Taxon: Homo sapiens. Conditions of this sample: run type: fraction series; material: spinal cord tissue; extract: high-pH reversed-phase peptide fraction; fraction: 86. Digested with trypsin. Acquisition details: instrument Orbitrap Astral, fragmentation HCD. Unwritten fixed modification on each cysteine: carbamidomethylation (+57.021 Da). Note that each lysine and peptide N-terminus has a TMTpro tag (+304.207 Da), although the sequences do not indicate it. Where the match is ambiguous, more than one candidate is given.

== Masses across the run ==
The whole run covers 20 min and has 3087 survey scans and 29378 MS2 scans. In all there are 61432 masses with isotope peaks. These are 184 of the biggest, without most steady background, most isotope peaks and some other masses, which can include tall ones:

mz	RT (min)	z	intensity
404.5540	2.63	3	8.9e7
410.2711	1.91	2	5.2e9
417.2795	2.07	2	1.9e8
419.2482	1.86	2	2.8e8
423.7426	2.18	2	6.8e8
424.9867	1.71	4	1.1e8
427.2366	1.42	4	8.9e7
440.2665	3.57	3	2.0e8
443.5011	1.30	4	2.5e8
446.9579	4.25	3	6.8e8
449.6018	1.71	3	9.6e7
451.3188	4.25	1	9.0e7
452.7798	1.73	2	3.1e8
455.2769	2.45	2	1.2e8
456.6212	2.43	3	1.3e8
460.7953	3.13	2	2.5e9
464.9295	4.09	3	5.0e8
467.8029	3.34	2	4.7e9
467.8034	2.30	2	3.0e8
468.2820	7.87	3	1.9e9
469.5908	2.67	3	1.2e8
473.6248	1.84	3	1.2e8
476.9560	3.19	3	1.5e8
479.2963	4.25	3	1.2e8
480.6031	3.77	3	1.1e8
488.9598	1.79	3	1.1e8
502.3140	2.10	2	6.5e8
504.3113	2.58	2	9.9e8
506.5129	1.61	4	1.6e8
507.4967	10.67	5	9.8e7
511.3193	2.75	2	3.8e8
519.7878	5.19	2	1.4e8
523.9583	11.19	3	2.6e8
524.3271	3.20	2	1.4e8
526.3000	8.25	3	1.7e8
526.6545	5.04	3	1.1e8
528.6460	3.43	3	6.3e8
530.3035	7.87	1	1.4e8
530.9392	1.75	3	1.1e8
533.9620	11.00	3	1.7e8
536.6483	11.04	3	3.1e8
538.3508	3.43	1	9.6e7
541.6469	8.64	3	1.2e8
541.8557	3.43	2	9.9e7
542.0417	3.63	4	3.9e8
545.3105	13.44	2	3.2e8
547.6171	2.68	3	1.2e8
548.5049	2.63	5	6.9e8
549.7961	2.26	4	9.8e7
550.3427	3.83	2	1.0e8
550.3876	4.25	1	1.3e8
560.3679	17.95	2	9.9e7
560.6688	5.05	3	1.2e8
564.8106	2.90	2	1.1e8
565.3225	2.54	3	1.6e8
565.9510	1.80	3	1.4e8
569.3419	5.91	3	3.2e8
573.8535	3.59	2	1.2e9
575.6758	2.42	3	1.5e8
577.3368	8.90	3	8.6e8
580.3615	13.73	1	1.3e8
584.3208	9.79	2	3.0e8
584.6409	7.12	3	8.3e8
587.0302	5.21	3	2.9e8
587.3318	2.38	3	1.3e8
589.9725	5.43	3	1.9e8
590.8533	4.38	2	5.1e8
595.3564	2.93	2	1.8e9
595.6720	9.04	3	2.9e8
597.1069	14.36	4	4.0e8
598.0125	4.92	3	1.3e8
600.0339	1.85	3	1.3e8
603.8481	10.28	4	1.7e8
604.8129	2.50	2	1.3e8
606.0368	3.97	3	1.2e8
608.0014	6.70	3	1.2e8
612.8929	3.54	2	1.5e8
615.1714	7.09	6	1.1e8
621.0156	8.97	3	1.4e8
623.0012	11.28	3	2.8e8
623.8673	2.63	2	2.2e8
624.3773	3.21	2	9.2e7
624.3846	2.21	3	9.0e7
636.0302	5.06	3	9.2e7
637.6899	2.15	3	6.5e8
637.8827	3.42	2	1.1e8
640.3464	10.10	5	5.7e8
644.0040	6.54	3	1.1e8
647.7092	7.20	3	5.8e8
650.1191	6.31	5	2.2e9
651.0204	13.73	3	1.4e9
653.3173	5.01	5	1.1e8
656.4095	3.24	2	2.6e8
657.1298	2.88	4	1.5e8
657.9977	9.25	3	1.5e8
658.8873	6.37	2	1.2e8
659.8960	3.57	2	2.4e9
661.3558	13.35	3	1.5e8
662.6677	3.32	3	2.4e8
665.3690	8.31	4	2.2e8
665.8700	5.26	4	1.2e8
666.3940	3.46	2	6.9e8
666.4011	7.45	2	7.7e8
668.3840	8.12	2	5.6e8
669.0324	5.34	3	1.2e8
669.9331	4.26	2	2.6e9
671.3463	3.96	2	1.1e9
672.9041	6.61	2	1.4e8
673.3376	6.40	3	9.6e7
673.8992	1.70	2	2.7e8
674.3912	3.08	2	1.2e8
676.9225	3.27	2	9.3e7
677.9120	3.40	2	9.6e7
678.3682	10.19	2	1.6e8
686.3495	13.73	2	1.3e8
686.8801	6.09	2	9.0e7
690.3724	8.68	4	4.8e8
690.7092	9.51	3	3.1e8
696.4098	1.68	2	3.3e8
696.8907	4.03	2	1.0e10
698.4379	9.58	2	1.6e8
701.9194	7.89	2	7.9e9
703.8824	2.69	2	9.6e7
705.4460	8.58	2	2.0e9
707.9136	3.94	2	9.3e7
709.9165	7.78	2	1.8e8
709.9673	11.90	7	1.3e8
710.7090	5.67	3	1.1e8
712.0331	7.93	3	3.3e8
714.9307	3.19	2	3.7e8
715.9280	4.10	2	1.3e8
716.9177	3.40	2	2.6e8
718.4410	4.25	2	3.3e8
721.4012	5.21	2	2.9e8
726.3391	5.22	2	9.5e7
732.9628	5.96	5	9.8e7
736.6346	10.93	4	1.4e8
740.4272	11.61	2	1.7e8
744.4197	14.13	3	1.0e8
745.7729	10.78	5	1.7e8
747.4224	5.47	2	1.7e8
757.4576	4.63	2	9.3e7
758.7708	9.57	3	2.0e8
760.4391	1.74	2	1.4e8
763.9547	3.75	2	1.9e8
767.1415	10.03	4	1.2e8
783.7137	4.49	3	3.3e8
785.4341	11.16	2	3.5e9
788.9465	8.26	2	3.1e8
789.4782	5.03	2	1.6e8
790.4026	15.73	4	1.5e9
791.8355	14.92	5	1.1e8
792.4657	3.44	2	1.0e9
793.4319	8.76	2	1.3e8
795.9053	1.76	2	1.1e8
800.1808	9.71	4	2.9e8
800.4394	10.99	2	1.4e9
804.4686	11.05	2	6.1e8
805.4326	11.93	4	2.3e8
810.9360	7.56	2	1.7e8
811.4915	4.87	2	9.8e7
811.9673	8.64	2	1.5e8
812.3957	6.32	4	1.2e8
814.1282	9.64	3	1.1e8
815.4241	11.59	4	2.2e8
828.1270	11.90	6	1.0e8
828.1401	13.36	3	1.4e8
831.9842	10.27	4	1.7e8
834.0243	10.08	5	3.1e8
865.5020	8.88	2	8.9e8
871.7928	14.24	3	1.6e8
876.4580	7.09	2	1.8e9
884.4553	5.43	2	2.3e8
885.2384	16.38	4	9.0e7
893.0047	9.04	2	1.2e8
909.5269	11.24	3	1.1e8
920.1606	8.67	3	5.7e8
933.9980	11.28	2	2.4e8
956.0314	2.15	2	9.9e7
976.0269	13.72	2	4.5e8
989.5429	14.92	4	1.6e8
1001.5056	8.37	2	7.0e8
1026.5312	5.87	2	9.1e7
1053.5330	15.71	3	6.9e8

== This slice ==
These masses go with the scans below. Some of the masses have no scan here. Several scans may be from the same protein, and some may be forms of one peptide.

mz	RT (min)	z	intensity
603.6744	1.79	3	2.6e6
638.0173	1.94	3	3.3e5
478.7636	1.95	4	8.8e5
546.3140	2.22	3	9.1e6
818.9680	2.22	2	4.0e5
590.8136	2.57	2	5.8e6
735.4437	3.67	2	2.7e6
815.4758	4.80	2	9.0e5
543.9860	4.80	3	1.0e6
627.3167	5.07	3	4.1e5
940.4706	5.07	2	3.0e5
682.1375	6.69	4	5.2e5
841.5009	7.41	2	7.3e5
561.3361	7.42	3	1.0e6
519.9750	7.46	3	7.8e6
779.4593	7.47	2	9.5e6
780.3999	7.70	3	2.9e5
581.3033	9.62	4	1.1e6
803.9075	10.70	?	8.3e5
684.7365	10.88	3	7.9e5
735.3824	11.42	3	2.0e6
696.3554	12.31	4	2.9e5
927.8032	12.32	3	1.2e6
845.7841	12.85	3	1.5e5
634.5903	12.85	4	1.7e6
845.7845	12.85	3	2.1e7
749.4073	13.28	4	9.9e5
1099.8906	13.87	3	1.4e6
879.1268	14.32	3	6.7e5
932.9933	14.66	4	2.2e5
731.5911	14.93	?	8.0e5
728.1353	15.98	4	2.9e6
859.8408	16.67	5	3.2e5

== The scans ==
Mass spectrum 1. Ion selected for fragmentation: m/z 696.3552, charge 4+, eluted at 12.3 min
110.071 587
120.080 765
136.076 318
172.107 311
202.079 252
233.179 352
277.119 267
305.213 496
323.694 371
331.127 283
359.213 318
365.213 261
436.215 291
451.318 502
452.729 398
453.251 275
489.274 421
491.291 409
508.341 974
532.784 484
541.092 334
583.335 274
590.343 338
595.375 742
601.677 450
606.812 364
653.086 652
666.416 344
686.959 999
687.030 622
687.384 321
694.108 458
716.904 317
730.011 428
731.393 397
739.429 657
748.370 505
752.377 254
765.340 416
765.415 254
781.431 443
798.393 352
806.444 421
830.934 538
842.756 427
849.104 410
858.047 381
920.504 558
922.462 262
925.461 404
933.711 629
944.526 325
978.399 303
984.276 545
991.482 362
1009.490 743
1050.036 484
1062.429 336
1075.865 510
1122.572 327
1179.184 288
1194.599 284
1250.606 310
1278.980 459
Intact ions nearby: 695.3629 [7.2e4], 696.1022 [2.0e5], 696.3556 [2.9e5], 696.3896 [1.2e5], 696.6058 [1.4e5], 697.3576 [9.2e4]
Putative peptide: WTSQDSLLGMEFSGRDASGK isolated at M+2
Estimated confidence: 0.90
Explained peaks:
120.080 immonium F
305.213 tag ion
331.127 internal-SQD
451.318 y1
489.274 y7-NH3++
491.291 b1
508.341 y2
532.784 y8-NH3++
595.375 y3
666.416 y4
781.431 y5
920.504 y6-NH3
922.462 b5
991.482 b6-H2O
1009.490 b6
1122.572 b7

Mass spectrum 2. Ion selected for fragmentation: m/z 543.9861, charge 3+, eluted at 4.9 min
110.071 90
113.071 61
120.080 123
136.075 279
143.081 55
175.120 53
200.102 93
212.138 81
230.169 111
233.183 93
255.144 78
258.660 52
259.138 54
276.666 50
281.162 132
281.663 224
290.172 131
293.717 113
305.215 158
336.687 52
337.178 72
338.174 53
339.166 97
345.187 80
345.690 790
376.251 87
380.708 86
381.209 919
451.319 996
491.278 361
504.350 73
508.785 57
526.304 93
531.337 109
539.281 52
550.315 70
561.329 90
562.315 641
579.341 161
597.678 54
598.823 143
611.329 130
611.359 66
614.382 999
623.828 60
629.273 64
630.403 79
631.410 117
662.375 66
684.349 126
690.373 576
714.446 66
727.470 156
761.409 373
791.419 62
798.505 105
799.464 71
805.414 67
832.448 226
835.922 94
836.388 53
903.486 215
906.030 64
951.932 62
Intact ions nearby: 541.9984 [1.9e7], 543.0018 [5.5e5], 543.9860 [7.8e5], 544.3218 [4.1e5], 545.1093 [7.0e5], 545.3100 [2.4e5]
Putative peptide: AN(+0.98)AQAAALYK
Estimated confidence: 0.99
Explained peaks:
136.075 immonium Y
143.081 internal-AA
200.102 internal-AQ
305.215 tag ion
376.251 b1
451.319 y1
491.278 b2
526.304 y7-NH3++
562.315 b3
614.382 y2
662.375 a4
690.373 b4
727.470 y3
761.409 b5
798.505 y4
832.448 b6
903.486 b7

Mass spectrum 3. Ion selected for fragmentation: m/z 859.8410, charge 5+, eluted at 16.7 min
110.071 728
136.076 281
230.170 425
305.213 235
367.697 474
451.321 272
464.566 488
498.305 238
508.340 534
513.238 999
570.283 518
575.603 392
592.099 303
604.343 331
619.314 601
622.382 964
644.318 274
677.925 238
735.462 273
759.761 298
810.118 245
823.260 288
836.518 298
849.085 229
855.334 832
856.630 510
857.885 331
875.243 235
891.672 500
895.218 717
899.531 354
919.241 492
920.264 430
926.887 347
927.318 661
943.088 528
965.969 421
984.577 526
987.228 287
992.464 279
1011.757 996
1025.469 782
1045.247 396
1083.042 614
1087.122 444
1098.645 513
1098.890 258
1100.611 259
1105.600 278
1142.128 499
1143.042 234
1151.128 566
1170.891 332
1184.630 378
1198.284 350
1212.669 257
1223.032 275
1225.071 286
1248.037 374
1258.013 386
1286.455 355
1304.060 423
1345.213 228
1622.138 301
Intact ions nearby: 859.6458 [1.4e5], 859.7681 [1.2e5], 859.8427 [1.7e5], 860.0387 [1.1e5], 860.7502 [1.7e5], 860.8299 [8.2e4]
Putative peptide: SAMCAEAIVAGLSVETLEGTTLEVGCSGDMLTINGK isolated at M+2
Estimated confidence: 0.60
Other candidates: none of these (0.40)
Explained peaks:
305.213 tag ion
451.321 y1
508.340 y2
622.382 y3
735.462 y4
836.518 y5
1025.469 b7

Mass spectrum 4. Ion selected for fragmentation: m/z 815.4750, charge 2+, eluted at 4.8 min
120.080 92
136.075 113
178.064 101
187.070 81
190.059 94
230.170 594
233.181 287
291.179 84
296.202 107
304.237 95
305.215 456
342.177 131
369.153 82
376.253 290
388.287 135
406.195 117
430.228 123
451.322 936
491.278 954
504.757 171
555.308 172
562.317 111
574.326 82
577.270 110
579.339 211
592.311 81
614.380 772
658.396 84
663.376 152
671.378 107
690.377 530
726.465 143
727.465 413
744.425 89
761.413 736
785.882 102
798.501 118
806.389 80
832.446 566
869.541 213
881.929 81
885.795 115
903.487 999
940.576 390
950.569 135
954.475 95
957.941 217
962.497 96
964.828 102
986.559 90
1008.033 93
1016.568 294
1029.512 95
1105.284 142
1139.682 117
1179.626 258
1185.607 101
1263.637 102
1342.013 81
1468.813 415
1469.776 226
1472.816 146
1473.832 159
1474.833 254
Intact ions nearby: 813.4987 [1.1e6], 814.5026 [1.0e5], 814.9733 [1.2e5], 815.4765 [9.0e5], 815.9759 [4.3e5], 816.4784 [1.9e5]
The same neutral mass as scan 2, in a different charge state and at about the same time. Shared peaks include scan 2's b4, b5, b6, b7, y1, y2, y3 and y4.
Putative peptide: AN(+0.98)AQAAALYK
Estimated confidence: 0.99
Explained peaks:
136.075 immonium Y
187.070 internal-N(+0.98)A
305.215 tag ion
342.177 internal-AQAA
376.253 b1
451.322 y1
491.278 b2
562.317 b3
614.380 y2
690.377 b4
727.465 y3
761.413 b5
798.501 y4
832.446 b6
869.541 y5
903.487 b7
940.576 y6
1016.568 b8
1139.682 y8
1179.626 b9

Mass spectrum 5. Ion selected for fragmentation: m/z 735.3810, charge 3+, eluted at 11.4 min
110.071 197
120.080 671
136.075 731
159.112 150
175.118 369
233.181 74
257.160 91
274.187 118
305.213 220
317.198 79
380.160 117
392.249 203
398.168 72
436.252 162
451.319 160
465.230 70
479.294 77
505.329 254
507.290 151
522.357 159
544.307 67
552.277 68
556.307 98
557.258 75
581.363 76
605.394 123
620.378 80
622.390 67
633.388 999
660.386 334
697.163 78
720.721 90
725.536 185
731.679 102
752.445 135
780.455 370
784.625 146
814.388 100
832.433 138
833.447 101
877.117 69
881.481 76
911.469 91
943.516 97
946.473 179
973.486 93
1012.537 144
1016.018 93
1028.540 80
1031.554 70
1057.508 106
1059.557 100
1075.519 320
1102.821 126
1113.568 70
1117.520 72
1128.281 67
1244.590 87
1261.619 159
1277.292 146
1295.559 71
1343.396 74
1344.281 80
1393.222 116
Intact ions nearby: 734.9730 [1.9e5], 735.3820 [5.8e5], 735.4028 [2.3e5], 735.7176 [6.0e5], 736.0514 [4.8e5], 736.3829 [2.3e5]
Putative peptide: SLQFYSVENGDCLLVR
Estimated confidence: 0.99
Explained peaks:
120.080 immonium F
136.075 immonium Y
175.118 y1
257.160 y2-NH3
274.187 y2
305.213 tag ion
380.160 internal-FYS-H2O
392.249 b1
398.168 internal-FYS
465.230 y8-NH3++
505.329 b2
552.277 internal-LQFY
605.394 a3
633.388 b3
660.386 y5
780.455 b4
832.433 y7
943.516 b5
946.473 y8
1012.537 b6-H2O
1057.508 y9-H2O
1075.519 y9
1244.590 y11-NH3
1261.619 y11

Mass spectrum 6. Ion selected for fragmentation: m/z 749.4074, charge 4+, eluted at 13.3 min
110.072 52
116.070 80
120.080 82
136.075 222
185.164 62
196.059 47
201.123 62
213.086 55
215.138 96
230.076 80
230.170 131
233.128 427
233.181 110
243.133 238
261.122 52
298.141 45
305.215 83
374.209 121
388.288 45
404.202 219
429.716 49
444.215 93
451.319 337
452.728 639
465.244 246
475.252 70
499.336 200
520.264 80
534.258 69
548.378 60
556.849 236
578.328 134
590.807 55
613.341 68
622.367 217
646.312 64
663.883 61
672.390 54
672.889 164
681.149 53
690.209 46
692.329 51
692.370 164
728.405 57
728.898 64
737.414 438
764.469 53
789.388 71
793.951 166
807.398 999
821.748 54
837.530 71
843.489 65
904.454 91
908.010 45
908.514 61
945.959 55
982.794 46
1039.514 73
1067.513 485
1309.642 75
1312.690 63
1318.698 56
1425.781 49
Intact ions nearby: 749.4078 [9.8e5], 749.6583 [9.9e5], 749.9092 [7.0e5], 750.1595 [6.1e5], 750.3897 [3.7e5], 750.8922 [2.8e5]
Putative peptide: CINDPYLEVLETMDNKK
Estimated confidence: 0.99
Explained peaks:
136.075 immonium Y
213.086 internal-DP
215.138 internal-LE-CO
230.076 internal-ND
233.128 internal-PY-CO
243.133 internal-LE
261.122 internal-PY
305.215 tag ion
374.209 internal-PYL
451.319 y1
465.244 b1
499.336 y3++
556.849 y4++
578.328 b2
622.367 y5++
663.883 y6-H2O++
672.889 y6++
692.370 b3
728.405 y7-H2O++
728.898 y7-NH3++
737.414 y7++
789.388 b4-H2O
793.951 y8++
807.398 b4
843.489 y9++
904.454 b5
908.010 y10++
908.514 y10++ isotope
1039.514 a6
1067.513 b6
1309.642 b8

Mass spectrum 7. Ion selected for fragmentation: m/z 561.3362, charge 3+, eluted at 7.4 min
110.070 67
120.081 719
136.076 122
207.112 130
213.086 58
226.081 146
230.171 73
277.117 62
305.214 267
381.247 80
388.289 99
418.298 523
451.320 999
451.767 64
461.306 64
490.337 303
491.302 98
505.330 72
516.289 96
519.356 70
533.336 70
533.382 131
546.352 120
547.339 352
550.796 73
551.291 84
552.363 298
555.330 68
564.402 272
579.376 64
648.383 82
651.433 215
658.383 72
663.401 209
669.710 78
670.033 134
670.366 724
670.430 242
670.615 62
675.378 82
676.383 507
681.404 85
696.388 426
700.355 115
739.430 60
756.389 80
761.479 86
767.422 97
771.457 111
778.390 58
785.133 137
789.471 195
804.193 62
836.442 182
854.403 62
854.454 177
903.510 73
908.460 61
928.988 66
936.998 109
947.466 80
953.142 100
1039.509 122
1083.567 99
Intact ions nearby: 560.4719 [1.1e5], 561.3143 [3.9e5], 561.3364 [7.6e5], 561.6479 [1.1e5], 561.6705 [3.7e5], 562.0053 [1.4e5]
Putative peptide: IEELNQSLK
Estimated confidence: 0.99
Explained peaks:
305.214 tag ion
381.247 y4-H2O++
418.298 b1
451.320 y1
547.339 b2
555.330 parent-H2O+++
564.402 y2
648.383 a3
651.433 y3
676.383 b3
761.479 y4-H2O
771.457 b4-H2O
789.471 b4
903.510 b5

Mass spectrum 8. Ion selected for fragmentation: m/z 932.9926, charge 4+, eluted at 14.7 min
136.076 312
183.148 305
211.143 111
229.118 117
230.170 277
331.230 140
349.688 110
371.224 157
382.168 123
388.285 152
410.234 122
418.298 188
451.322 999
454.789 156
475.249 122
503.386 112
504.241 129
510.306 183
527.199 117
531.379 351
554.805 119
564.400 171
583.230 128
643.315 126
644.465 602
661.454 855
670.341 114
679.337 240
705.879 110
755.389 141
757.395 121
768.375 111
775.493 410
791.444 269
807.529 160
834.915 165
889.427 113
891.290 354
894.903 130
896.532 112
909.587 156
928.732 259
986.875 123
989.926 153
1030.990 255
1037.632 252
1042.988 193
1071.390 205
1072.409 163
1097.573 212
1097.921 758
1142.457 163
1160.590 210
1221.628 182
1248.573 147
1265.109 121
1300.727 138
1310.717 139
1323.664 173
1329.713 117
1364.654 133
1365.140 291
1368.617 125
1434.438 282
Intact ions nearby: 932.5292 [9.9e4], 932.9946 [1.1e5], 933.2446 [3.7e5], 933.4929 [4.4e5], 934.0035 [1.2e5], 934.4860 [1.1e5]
Putative peptide: LLIYTEASDYIPDDHQDYAEALINPIK
Estimated confidence: 0.90
Explained peaks:
136.076 immonium Y
331.230 y3++
418.298 b1
451.322 y1
503.386 a2
531.379 b2
564.400 y2
644.465 b3
661.454 y3
775.493 y4
807.529 b4
928.732 parent-NH3++++
1037.632 b6
1310.717 b9
1364.654 b21++

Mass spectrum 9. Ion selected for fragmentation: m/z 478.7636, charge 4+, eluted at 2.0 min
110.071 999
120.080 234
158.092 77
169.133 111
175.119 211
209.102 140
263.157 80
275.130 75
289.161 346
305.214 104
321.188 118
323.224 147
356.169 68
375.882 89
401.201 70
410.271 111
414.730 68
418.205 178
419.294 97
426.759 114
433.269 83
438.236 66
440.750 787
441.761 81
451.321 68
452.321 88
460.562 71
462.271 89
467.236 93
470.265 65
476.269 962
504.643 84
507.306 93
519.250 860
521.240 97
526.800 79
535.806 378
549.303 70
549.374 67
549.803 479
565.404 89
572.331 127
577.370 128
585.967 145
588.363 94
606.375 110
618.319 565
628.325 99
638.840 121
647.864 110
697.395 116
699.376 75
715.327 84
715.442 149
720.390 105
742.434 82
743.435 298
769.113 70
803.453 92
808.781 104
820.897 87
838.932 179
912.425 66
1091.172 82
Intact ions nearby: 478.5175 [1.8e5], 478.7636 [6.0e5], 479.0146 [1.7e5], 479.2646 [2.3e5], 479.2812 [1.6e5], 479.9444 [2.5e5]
Putative peptide: TTVHHAFPVVTENR
Estimated confidence: 0.99
Explained peaks:
110.071 immonium H
120.080 immonium F
158.092 y1-NH3
175.119 y1
209.102 internal-HA
289.161 y2
305.214 tag ion
356.169 internal-HAF
418.205 y3
440.750 b5++
476.269 b6++
507.306 b2
519.250 y4
549.803 b7++
588.363 b3-H2O
606.375 b3
618.319 y5
647.864 b9++
697.395 b10++
699.376 y6-H2O
715.442 a4
743.435 b4

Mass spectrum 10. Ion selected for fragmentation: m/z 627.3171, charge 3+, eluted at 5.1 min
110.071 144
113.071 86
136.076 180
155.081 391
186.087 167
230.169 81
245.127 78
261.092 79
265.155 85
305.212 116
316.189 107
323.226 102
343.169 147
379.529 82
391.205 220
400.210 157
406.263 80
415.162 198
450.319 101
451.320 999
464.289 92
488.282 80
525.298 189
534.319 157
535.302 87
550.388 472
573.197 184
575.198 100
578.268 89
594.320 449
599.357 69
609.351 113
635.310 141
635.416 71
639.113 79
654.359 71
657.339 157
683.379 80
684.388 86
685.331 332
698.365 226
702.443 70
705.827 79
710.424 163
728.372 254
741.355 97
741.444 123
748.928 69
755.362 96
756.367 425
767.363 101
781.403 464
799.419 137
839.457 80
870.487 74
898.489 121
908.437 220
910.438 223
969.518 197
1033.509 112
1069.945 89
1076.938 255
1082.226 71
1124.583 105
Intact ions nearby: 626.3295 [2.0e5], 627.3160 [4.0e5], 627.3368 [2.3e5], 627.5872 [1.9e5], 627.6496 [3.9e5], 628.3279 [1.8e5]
Putative peptide: GYCAPGMECVK
Estimated confidence: 0.99
Explained peaks:
136.076 immonium Y
305.212 tag ion
415.162 internal-PGME
451.320 y1
525.298 b2
550.388 y2
575.198 internal-PGMEC
657.339 a3
685.331 b3
710.424 y3
728.372 a4
756.367 b4
839.457 y4
910.438 b6
1124.583 y7

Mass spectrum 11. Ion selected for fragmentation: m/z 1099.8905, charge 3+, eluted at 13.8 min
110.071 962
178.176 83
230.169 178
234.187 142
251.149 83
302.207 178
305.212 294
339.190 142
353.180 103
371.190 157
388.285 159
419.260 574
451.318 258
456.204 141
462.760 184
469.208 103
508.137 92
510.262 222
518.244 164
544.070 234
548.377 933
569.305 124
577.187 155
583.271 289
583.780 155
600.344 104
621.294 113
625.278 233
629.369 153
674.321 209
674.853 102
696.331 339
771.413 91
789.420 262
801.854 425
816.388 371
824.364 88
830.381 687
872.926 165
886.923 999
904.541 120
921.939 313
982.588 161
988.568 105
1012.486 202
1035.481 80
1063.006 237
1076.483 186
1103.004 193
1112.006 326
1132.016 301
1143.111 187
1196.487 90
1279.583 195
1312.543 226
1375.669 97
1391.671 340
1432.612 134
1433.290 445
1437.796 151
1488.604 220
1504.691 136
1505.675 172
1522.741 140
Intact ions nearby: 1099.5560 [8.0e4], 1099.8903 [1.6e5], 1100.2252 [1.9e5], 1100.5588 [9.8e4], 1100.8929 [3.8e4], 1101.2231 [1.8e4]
Putative peptide: NPWSMDENLMHISYEAGILENPK isolated at M+1
Estimated confidence: 0.99
Explained peaks:
110.071 immonium H
251.149 internal-HI
305.212 tag ion
371.190 internal-EAGI
419.260 b1
451.318 y1
548.377 y2
771.413 b4-H2O
789.420 b4
830.381 b11++
886.923 b12++
904.541 y5
921.939 b13-NH3++
1035.481 b6
1076.483 b15++
1103.004 b16-H2O++
1112.006 b16++
1132.016 b17-NH3++
1391.671 b9
1437.796 y10
1504.691 b10-H2O
1505.675 b10-NH3

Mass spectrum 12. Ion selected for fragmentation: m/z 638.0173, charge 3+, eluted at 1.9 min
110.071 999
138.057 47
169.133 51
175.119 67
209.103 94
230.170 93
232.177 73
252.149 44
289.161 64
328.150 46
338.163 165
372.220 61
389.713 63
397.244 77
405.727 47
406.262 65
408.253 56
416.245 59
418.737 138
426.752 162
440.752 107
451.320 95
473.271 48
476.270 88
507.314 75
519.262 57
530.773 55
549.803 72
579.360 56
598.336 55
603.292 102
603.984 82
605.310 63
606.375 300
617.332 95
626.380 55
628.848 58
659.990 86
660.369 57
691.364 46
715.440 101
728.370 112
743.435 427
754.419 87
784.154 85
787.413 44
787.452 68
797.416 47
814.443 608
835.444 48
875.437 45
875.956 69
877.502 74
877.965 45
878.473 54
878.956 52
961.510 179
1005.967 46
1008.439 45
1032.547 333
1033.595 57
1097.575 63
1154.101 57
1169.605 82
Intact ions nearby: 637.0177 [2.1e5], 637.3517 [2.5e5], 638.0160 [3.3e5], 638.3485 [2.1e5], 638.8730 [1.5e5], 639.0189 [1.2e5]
The same neutral mass as scan 9, in a different charge state and at about the same time. Shared peaks include that scan's b2, b3, b4, b5++, b6++, b7++, y1 and y2.
Putative peptide: TTVHHAFPVVTENR
Estimated confidence: 0.99
Explained peaks:
110.071 immonium H
175.119 y1
209.103 internal-HA
289.161 y2
372.220 b4++
397.244 internal-PVVT
406.262 b1
440.752 b5++
476.270 b6++
507.314 b2
549.803 b7++
598.336 b8++
606.375 b3
715.440 a4
743.435 b4
797.416 y7-NH3
814.443 y7
961.510 y8
1032.547 y9
1169.605 y10

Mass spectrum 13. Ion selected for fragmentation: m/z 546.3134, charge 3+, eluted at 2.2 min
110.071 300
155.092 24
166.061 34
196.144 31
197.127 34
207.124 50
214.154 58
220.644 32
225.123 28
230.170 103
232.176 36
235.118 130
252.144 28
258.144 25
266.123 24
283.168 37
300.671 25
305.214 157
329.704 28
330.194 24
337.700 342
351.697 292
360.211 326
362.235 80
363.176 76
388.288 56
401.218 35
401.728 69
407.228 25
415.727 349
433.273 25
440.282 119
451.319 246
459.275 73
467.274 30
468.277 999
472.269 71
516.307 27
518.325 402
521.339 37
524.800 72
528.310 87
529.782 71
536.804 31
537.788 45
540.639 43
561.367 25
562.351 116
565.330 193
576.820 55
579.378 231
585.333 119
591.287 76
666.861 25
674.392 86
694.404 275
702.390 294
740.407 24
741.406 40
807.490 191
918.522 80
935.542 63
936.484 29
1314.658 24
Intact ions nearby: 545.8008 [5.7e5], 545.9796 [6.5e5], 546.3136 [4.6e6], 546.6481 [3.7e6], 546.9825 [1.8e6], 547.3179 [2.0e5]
Putative peptide: YPHQLDQK
Estimated confidence: 0.99
Explained peaks:
110.071 immonium H
207.124 internal-PH-CO
235.118 internal-PH
266.123 internal-HQ
305.214 tag ion
351.697 b3++
363.176 internal-PHQ
415.727 b4++
440.282 a1
451.319 y1
459.275 y5-H2O++
468.277 b1
472.269 b5++
529.782 b6++
536.804 y6++
540.639 parent-NH3+++
561.367 y2-H2O
562.351 y2-NH3
565.330 b2
576.820 y7-NH3++
579.378 y2
585.333 y7++
591.287 internal-PHQLD
674.392 a3
694.404 y3
702.390 b3
807.490 y4
918.522 y5-NH3
935.542 y5

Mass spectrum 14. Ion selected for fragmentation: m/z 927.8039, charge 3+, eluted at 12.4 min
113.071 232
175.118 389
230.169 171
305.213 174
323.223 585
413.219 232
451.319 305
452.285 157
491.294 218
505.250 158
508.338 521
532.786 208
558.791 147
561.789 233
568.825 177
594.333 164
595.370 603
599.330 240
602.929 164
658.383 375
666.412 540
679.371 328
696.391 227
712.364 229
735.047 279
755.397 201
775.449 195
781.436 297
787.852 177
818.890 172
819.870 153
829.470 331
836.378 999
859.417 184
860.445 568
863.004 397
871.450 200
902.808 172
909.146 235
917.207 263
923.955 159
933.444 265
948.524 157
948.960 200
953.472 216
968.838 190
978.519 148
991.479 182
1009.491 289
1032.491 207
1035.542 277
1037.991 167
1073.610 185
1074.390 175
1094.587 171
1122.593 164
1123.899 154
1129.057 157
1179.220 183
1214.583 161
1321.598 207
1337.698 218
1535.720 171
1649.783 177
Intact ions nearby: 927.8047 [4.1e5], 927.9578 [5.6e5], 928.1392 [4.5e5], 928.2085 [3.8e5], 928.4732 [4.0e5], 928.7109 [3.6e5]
Putative peptide: WTSQDSLLGMEFSGRDASGK isolated at M+1
Estimated confidence: 0.90
Explained peaks:
305.213 tag ion
451.319 y1
491.294 b1
508.338 y2
532.786 y8-NH3++
595.370 y3
666.412 y4
679.371 b3
781.436 y5
991.479 b6-H2O
1009.491 b6
1535.720 b11-NH3

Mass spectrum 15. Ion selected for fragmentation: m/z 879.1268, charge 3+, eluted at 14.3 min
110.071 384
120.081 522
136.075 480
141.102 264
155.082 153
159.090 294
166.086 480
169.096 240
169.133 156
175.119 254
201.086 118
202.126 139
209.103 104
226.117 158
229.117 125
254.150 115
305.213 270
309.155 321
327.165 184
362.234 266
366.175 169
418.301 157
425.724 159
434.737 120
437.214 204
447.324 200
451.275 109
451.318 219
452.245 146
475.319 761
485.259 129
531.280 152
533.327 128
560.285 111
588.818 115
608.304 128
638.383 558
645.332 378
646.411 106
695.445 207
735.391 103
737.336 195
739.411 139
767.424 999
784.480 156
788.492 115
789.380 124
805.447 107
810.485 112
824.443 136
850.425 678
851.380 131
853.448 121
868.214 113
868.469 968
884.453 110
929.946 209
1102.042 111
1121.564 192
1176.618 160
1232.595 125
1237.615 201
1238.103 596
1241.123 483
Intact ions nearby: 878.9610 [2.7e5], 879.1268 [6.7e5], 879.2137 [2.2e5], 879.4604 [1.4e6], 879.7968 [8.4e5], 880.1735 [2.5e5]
Putative peptide: GIYETPAGTILYHAHLDIEAF
Estimated confidence: 0.80
Other candidates: none of these (0.20)
Explained peaks:
110.071 immonium H
120.081 immonium F
136.075 immonium Y
166.086 y1
226.117 internal-PAG
305.213 tag ion
327.165 internal-TPAG
362.234 b1
366.175 internal-HLD
437.214 internal-AHLD
447.324 a2
475.319 b2
638.383 b3
767.424 b4
868.469 b5
884.453 y16++
1176.618 b9-H2O

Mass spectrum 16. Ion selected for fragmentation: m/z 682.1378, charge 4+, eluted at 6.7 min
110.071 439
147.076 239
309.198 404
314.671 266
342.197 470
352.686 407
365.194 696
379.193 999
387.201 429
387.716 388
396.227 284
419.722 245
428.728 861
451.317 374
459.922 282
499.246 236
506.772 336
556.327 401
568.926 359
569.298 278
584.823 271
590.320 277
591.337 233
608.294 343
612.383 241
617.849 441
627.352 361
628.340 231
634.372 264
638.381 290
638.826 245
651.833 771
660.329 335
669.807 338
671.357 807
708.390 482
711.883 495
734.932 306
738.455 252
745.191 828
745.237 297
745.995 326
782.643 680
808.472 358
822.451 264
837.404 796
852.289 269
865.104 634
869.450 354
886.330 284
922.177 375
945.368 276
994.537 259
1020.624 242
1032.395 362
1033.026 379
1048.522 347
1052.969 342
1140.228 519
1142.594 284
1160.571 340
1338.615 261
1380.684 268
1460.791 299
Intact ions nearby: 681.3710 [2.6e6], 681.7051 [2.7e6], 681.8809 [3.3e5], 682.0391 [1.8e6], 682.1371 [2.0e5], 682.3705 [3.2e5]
Putative peptide: EGHEVVGVFTVPDKDGK
Estimated confidence: 0.90
Explained peaks:
110.071 immonium H
314.671 b3++
379.193 b4++
419.722 b5-H2O++
428.728 b5++
451.317 y1
506.772 b7++
628.340 b3
634.372 y6++
671.357 b10-H2O++
994.537 b7-H2O

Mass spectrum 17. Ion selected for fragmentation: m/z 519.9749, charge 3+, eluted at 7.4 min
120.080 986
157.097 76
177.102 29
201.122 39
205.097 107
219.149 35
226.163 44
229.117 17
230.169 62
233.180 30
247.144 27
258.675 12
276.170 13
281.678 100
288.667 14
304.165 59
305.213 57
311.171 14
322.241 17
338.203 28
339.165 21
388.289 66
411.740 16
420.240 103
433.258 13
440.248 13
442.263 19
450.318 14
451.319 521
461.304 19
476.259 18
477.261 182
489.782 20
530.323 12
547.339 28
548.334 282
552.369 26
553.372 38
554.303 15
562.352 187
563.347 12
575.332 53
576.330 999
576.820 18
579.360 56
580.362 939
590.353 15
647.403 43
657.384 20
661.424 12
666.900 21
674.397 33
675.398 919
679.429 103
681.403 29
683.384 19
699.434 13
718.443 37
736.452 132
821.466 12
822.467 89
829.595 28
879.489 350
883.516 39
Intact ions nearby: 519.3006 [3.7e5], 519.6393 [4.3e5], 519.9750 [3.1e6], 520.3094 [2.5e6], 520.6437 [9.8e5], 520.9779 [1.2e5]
Putative peptide: DGVVFGVEK
Estimated confidence: 0.99
Explained peaks:
120.080 immonium F
157.097 internal-GV
177.102 internal-FG-CO
201.122 internal-VE-CO
205.097 internal-FG
219.149 internal-VF-CO
226.163 y1++
229.117 internal-VE
247.144 internal-VF
281.678 y2-H2O++
304.165 internal-VFG
305.213 tag ion
420.240 b1
433.258 y5-H2O++
442.263 y5++
451.319 y1
477.261 b2
548.334 a3
562.352 y2-H2O
576.330 b3
580.362 y2
647.403 a4
657.384 b4-H2O
661.424 y3-H2O
675.398 b4
679.429 y3
718.443 y4-H2O
736.452 y4
822.467 b5
879.489 b6
883.516 y5

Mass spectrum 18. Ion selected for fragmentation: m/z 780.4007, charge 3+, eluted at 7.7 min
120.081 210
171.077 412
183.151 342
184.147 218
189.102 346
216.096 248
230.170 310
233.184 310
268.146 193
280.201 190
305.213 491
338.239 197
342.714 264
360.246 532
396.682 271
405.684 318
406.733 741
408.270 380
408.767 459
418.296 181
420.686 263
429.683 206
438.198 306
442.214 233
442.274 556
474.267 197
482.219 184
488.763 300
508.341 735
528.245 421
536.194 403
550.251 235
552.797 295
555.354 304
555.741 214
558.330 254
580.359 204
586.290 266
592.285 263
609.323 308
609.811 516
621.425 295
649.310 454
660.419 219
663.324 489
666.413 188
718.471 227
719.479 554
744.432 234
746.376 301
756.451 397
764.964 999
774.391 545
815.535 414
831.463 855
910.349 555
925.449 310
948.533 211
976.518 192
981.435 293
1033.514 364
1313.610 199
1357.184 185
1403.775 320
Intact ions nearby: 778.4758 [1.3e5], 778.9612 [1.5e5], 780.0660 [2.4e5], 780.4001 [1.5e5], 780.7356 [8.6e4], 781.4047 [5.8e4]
Putative peptide: QDDM(+15.99)TSFYNTPPLGK isolated at M+1
Estimated confidence: 0.70
Other candidates: none of these (0.30)
Explained peaks:
120.081 immonium F
305.213 tag ion
408.270 y5++
508.341 y2
621.425 y3
663.324 b3
718.471 y4
719.479 y4 isotope
774.391 parent-NH3+++
815.535 y5
981.435 b6-NH3

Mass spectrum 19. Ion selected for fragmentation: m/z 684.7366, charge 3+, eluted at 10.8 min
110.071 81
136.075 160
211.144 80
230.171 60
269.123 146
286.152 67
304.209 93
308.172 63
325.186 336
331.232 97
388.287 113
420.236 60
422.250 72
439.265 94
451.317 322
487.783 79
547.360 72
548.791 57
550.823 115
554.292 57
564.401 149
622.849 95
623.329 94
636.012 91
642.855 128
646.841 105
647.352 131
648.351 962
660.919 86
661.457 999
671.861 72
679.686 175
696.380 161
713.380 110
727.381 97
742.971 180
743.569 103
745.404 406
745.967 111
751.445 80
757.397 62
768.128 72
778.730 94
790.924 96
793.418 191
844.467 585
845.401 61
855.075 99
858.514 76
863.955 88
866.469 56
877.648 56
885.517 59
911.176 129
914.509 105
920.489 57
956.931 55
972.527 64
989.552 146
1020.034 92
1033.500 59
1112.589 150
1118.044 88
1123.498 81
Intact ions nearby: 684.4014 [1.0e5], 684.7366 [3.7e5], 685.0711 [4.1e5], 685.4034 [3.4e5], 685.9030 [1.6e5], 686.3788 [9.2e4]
Putative peptide: DIDPVQ(+0.98)RYVPLK
Estimated confidence: 0.90
Explained peaks:
136.075 immonium Y
211.144 internal-PL
286.152 internal-Q(+0.98)R
331.232 y3++
420.236 b1
451.317 y1
564.401 y2
646.841 b8++
648.351 b3
661.457 y3
696.380 b9++
727.381 b4-H2O
745.404 b4
751.445 y10-H2O++
844.467 b5
1112.589 b7-NH3

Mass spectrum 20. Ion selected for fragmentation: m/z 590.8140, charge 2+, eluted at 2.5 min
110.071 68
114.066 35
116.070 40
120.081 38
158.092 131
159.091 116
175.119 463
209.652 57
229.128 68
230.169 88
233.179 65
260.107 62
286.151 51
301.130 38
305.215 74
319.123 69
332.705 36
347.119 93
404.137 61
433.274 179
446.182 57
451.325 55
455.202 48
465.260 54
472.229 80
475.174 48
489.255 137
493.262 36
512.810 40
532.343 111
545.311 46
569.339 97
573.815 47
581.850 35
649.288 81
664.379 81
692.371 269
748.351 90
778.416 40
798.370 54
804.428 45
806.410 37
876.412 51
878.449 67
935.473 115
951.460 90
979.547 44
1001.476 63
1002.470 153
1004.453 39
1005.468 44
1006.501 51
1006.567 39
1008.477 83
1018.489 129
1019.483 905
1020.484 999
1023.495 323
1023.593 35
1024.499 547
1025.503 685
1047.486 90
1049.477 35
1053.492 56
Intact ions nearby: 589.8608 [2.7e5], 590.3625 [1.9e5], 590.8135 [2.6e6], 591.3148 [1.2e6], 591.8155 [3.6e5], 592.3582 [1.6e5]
Putative peptide: QVCWGAR
Estimated confidence: 0.99
Explained peaks:
158.092 y1-NH3
159.091 immonium W
175.119 y1
229.128 y2-NH3
286.151 y3-NH3
305.215 tag ion
404.137 internal-CWG
433.274 b1
446.182 internal-VCW
472.229 y4-NH3
475.174 internal-CWGA
489.255 y4
532.343 b2
649.288 y5
664.379 a3
692.371 b3
748.351 y6
878.449 b4
935.473 b5
1006.501 b6

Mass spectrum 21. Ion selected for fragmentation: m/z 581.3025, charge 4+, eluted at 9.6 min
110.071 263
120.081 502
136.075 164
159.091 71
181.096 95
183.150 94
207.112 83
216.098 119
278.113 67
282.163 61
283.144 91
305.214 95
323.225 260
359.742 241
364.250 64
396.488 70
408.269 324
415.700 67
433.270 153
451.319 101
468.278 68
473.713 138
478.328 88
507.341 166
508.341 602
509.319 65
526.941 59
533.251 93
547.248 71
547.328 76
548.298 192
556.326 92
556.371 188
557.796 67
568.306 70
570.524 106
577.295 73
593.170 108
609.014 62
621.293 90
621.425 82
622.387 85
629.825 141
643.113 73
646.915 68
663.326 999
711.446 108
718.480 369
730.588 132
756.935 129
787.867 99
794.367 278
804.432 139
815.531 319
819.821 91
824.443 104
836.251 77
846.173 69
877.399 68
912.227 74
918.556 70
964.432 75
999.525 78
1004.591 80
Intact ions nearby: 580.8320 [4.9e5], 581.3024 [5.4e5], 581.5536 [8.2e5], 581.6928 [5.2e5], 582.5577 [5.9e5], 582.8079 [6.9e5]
Putative peptide: QDDMTSFYNTPPLGK
Estimated confidence: 0.99
Explained peaks:
120.081 immonium F
136.075 immonium Y
216.098 internal-NT
278.113 internal-YN
305.214 tag ion
359.742 y4++
408.269 y5++
433.270 b1
451.319 y1
508.341 y2
548.298 b2
621.425 y3
663.326 b3
718.480 y4
794.367 b4
815.531 y5
877.399 b5-H2O
964.432 b6-H2O

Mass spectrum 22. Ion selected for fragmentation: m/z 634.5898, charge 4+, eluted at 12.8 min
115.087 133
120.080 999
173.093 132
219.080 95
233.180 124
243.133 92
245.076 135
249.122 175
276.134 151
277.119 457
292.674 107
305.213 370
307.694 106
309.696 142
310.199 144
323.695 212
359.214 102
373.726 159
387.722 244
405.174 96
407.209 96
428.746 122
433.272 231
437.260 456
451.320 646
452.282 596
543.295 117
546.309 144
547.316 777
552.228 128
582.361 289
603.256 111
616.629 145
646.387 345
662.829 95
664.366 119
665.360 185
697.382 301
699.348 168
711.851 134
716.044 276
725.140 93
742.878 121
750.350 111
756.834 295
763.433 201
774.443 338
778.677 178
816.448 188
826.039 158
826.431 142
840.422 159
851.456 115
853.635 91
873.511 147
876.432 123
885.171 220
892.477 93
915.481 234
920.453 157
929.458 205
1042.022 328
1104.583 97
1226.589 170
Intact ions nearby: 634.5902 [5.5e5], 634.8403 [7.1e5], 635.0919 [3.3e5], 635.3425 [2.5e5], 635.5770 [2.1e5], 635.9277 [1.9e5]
Putative peptide: QNVQVFEFQLTAEDMK
Estimated confidence: 0.99
Explained peaks:
120.080 immonium F
305.213 tag ion
405.174 internal-EFQ
433.272 b1
451.320 y1
547.316 b2
582.361 y2
646.387 b3
697.382 y3
774.443 b4
826.431 y4
873.511 b5

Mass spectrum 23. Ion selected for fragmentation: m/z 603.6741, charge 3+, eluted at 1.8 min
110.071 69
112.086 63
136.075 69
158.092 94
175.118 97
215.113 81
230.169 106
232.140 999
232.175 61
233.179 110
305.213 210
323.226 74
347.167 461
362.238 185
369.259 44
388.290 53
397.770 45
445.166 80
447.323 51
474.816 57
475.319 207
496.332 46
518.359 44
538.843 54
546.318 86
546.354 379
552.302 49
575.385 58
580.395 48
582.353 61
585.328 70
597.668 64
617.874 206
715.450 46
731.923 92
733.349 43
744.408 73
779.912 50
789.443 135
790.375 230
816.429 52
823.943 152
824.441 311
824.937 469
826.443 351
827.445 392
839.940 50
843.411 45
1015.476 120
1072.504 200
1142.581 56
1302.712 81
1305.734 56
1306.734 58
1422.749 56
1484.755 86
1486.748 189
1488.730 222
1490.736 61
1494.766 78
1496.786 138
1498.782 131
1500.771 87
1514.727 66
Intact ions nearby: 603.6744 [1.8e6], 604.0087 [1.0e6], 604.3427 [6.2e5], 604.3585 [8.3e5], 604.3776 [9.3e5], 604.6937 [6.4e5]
Putative peptide: KGPGAGSALDDGR
Estimated confidence: 0.99
Explained peaks:
112.086 immonium R-NH3
158.092 y1-NH3
175.118 y1
215.113 y2-NH3
232.140 y2
305.213 tag ion
347.167 y3
369.259 b1++
397.770 b2++
445.166 y4-NH3
474.816 b4++
538.843 b6++
582.353 b7++
597.668 parent-H2O+++
617.874 b8++
731.923 b10++
733.349 y7
789.443 b11++
790.375 y8
843.411 y9-H2O
1015.476 y11
1072.504 y12

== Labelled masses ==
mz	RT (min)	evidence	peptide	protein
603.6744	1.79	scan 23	KGPGAGSALDDGR	AP2A1
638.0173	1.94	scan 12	TTVHHAFPVVTENR	CLCN6
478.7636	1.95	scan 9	TTVHHAFPVVTENR	CLCN6
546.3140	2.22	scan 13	YPHQLDQK	TBCE
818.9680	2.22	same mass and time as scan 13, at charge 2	YPHQLDQK	TBCE
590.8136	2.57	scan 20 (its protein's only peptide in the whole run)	QVCWGAR	COA6 (rests on one peptide)
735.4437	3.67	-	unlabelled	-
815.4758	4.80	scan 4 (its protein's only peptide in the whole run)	AN(+0.98)AQAAALYK	CAPG (rests on one peptide)
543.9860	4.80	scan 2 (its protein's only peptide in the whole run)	AN(+0.98)AQAAALYK	CAPG (rests on one peptide)
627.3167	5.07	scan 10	GYCAPGMECVK	IGFBP7
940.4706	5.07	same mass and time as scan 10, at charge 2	GYCAPGMECVK	IGFBP7
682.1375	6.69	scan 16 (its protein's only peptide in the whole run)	EGHEVVGVFTVPDKDGK	ALDH1L1 (rests on one peptide)
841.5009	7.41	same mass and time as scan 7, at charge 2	IEELNQSLK	VPS35L
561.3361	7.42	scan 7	IEELNQSLK	VPS35L
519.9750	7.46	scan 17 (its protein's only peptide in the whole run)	DGVVFGVEK	PSMA3 (rests on one peptide)
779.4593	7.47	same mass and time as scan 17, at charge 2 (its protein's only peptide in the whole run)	DGVVFGVEK	PSMA3 (rests on one peptide)
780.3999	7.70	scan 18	QDDM(+15.99)TSFYNTPPLGK isolated at M+1 (uncertain)	PHKB, if the peptide is right
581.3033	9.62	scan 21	QDDMTSFYNTPPLGK	PHKB
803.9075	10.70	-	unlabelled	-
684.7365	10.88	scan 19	DIDPVQ(+0.98)RYVPLK	PHKB
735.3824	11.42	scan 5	SLQFYSVENGDCLLVR	TBCE
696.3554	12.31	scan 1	WTSQDSLLGMEFSGRDASGK isolated at M+2	FASN
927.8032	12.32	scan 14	WTSQDSLLGMEFSGRDASGK isolated at M+1	FASN
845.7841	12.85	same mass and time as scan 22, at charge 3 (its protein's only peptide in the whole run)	QNVQVFEFQLTAEDMK	AKR1C3 (rests on one peptide)
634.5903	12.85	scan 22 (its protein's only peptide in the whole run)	QNVQVFEFQLTAEDMK	AKR1C3 (rests on one peptide)
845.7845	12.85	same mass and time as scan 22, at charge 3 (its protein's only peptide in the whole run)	QNVQVFEFQLTAEDMK	AKR1C3 (rests on one peptide)
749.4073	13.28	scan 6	CINDPYLEVLETMDNKK	CLCN6
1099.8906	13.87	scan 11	NPWSMDENLMHISYEAGILENPK isolated at M+1	ASS1
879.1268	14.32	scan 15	GIYETPAGTILYHAHLDIEAF (uncertain)	ASS1, if the peptide is right
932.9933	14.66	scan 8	LLIYTEASDYIPDDHQDYAEALINPIK	PLCB3
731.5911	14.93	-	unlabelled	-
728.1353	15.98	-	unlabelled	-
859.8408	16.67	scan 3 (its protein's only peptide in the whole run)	SAMCAEAIVAGLSVETLEGTTLEVGCSGDMLTINGK isolated at M+2 (uncertain)	TGFBI, if the peptide is right (rests on one peptide)

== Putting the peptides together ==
- Scans 5 and 13: 2 peptides of Tubulin-specific chaperone E (TBCE, Q15813). These scans cover residues 452-459 and 511-526 of its 527 residues.
- Scans 6, 9 and 12: 2 peptides of H(+)/Cl(-) exchange transporter 6 (CLCN6, P51797). These scans cover residues 56-72 and 627-640 of its 869 residues.
- Scans 19 and 21: 2 peptides of Phosphorylase b kinase regulatory subunit beta (PHKB, Q93100). These scans cover residues 463-474 and 1048-1062 of its 1093 residues. Scan 18 may belong here too.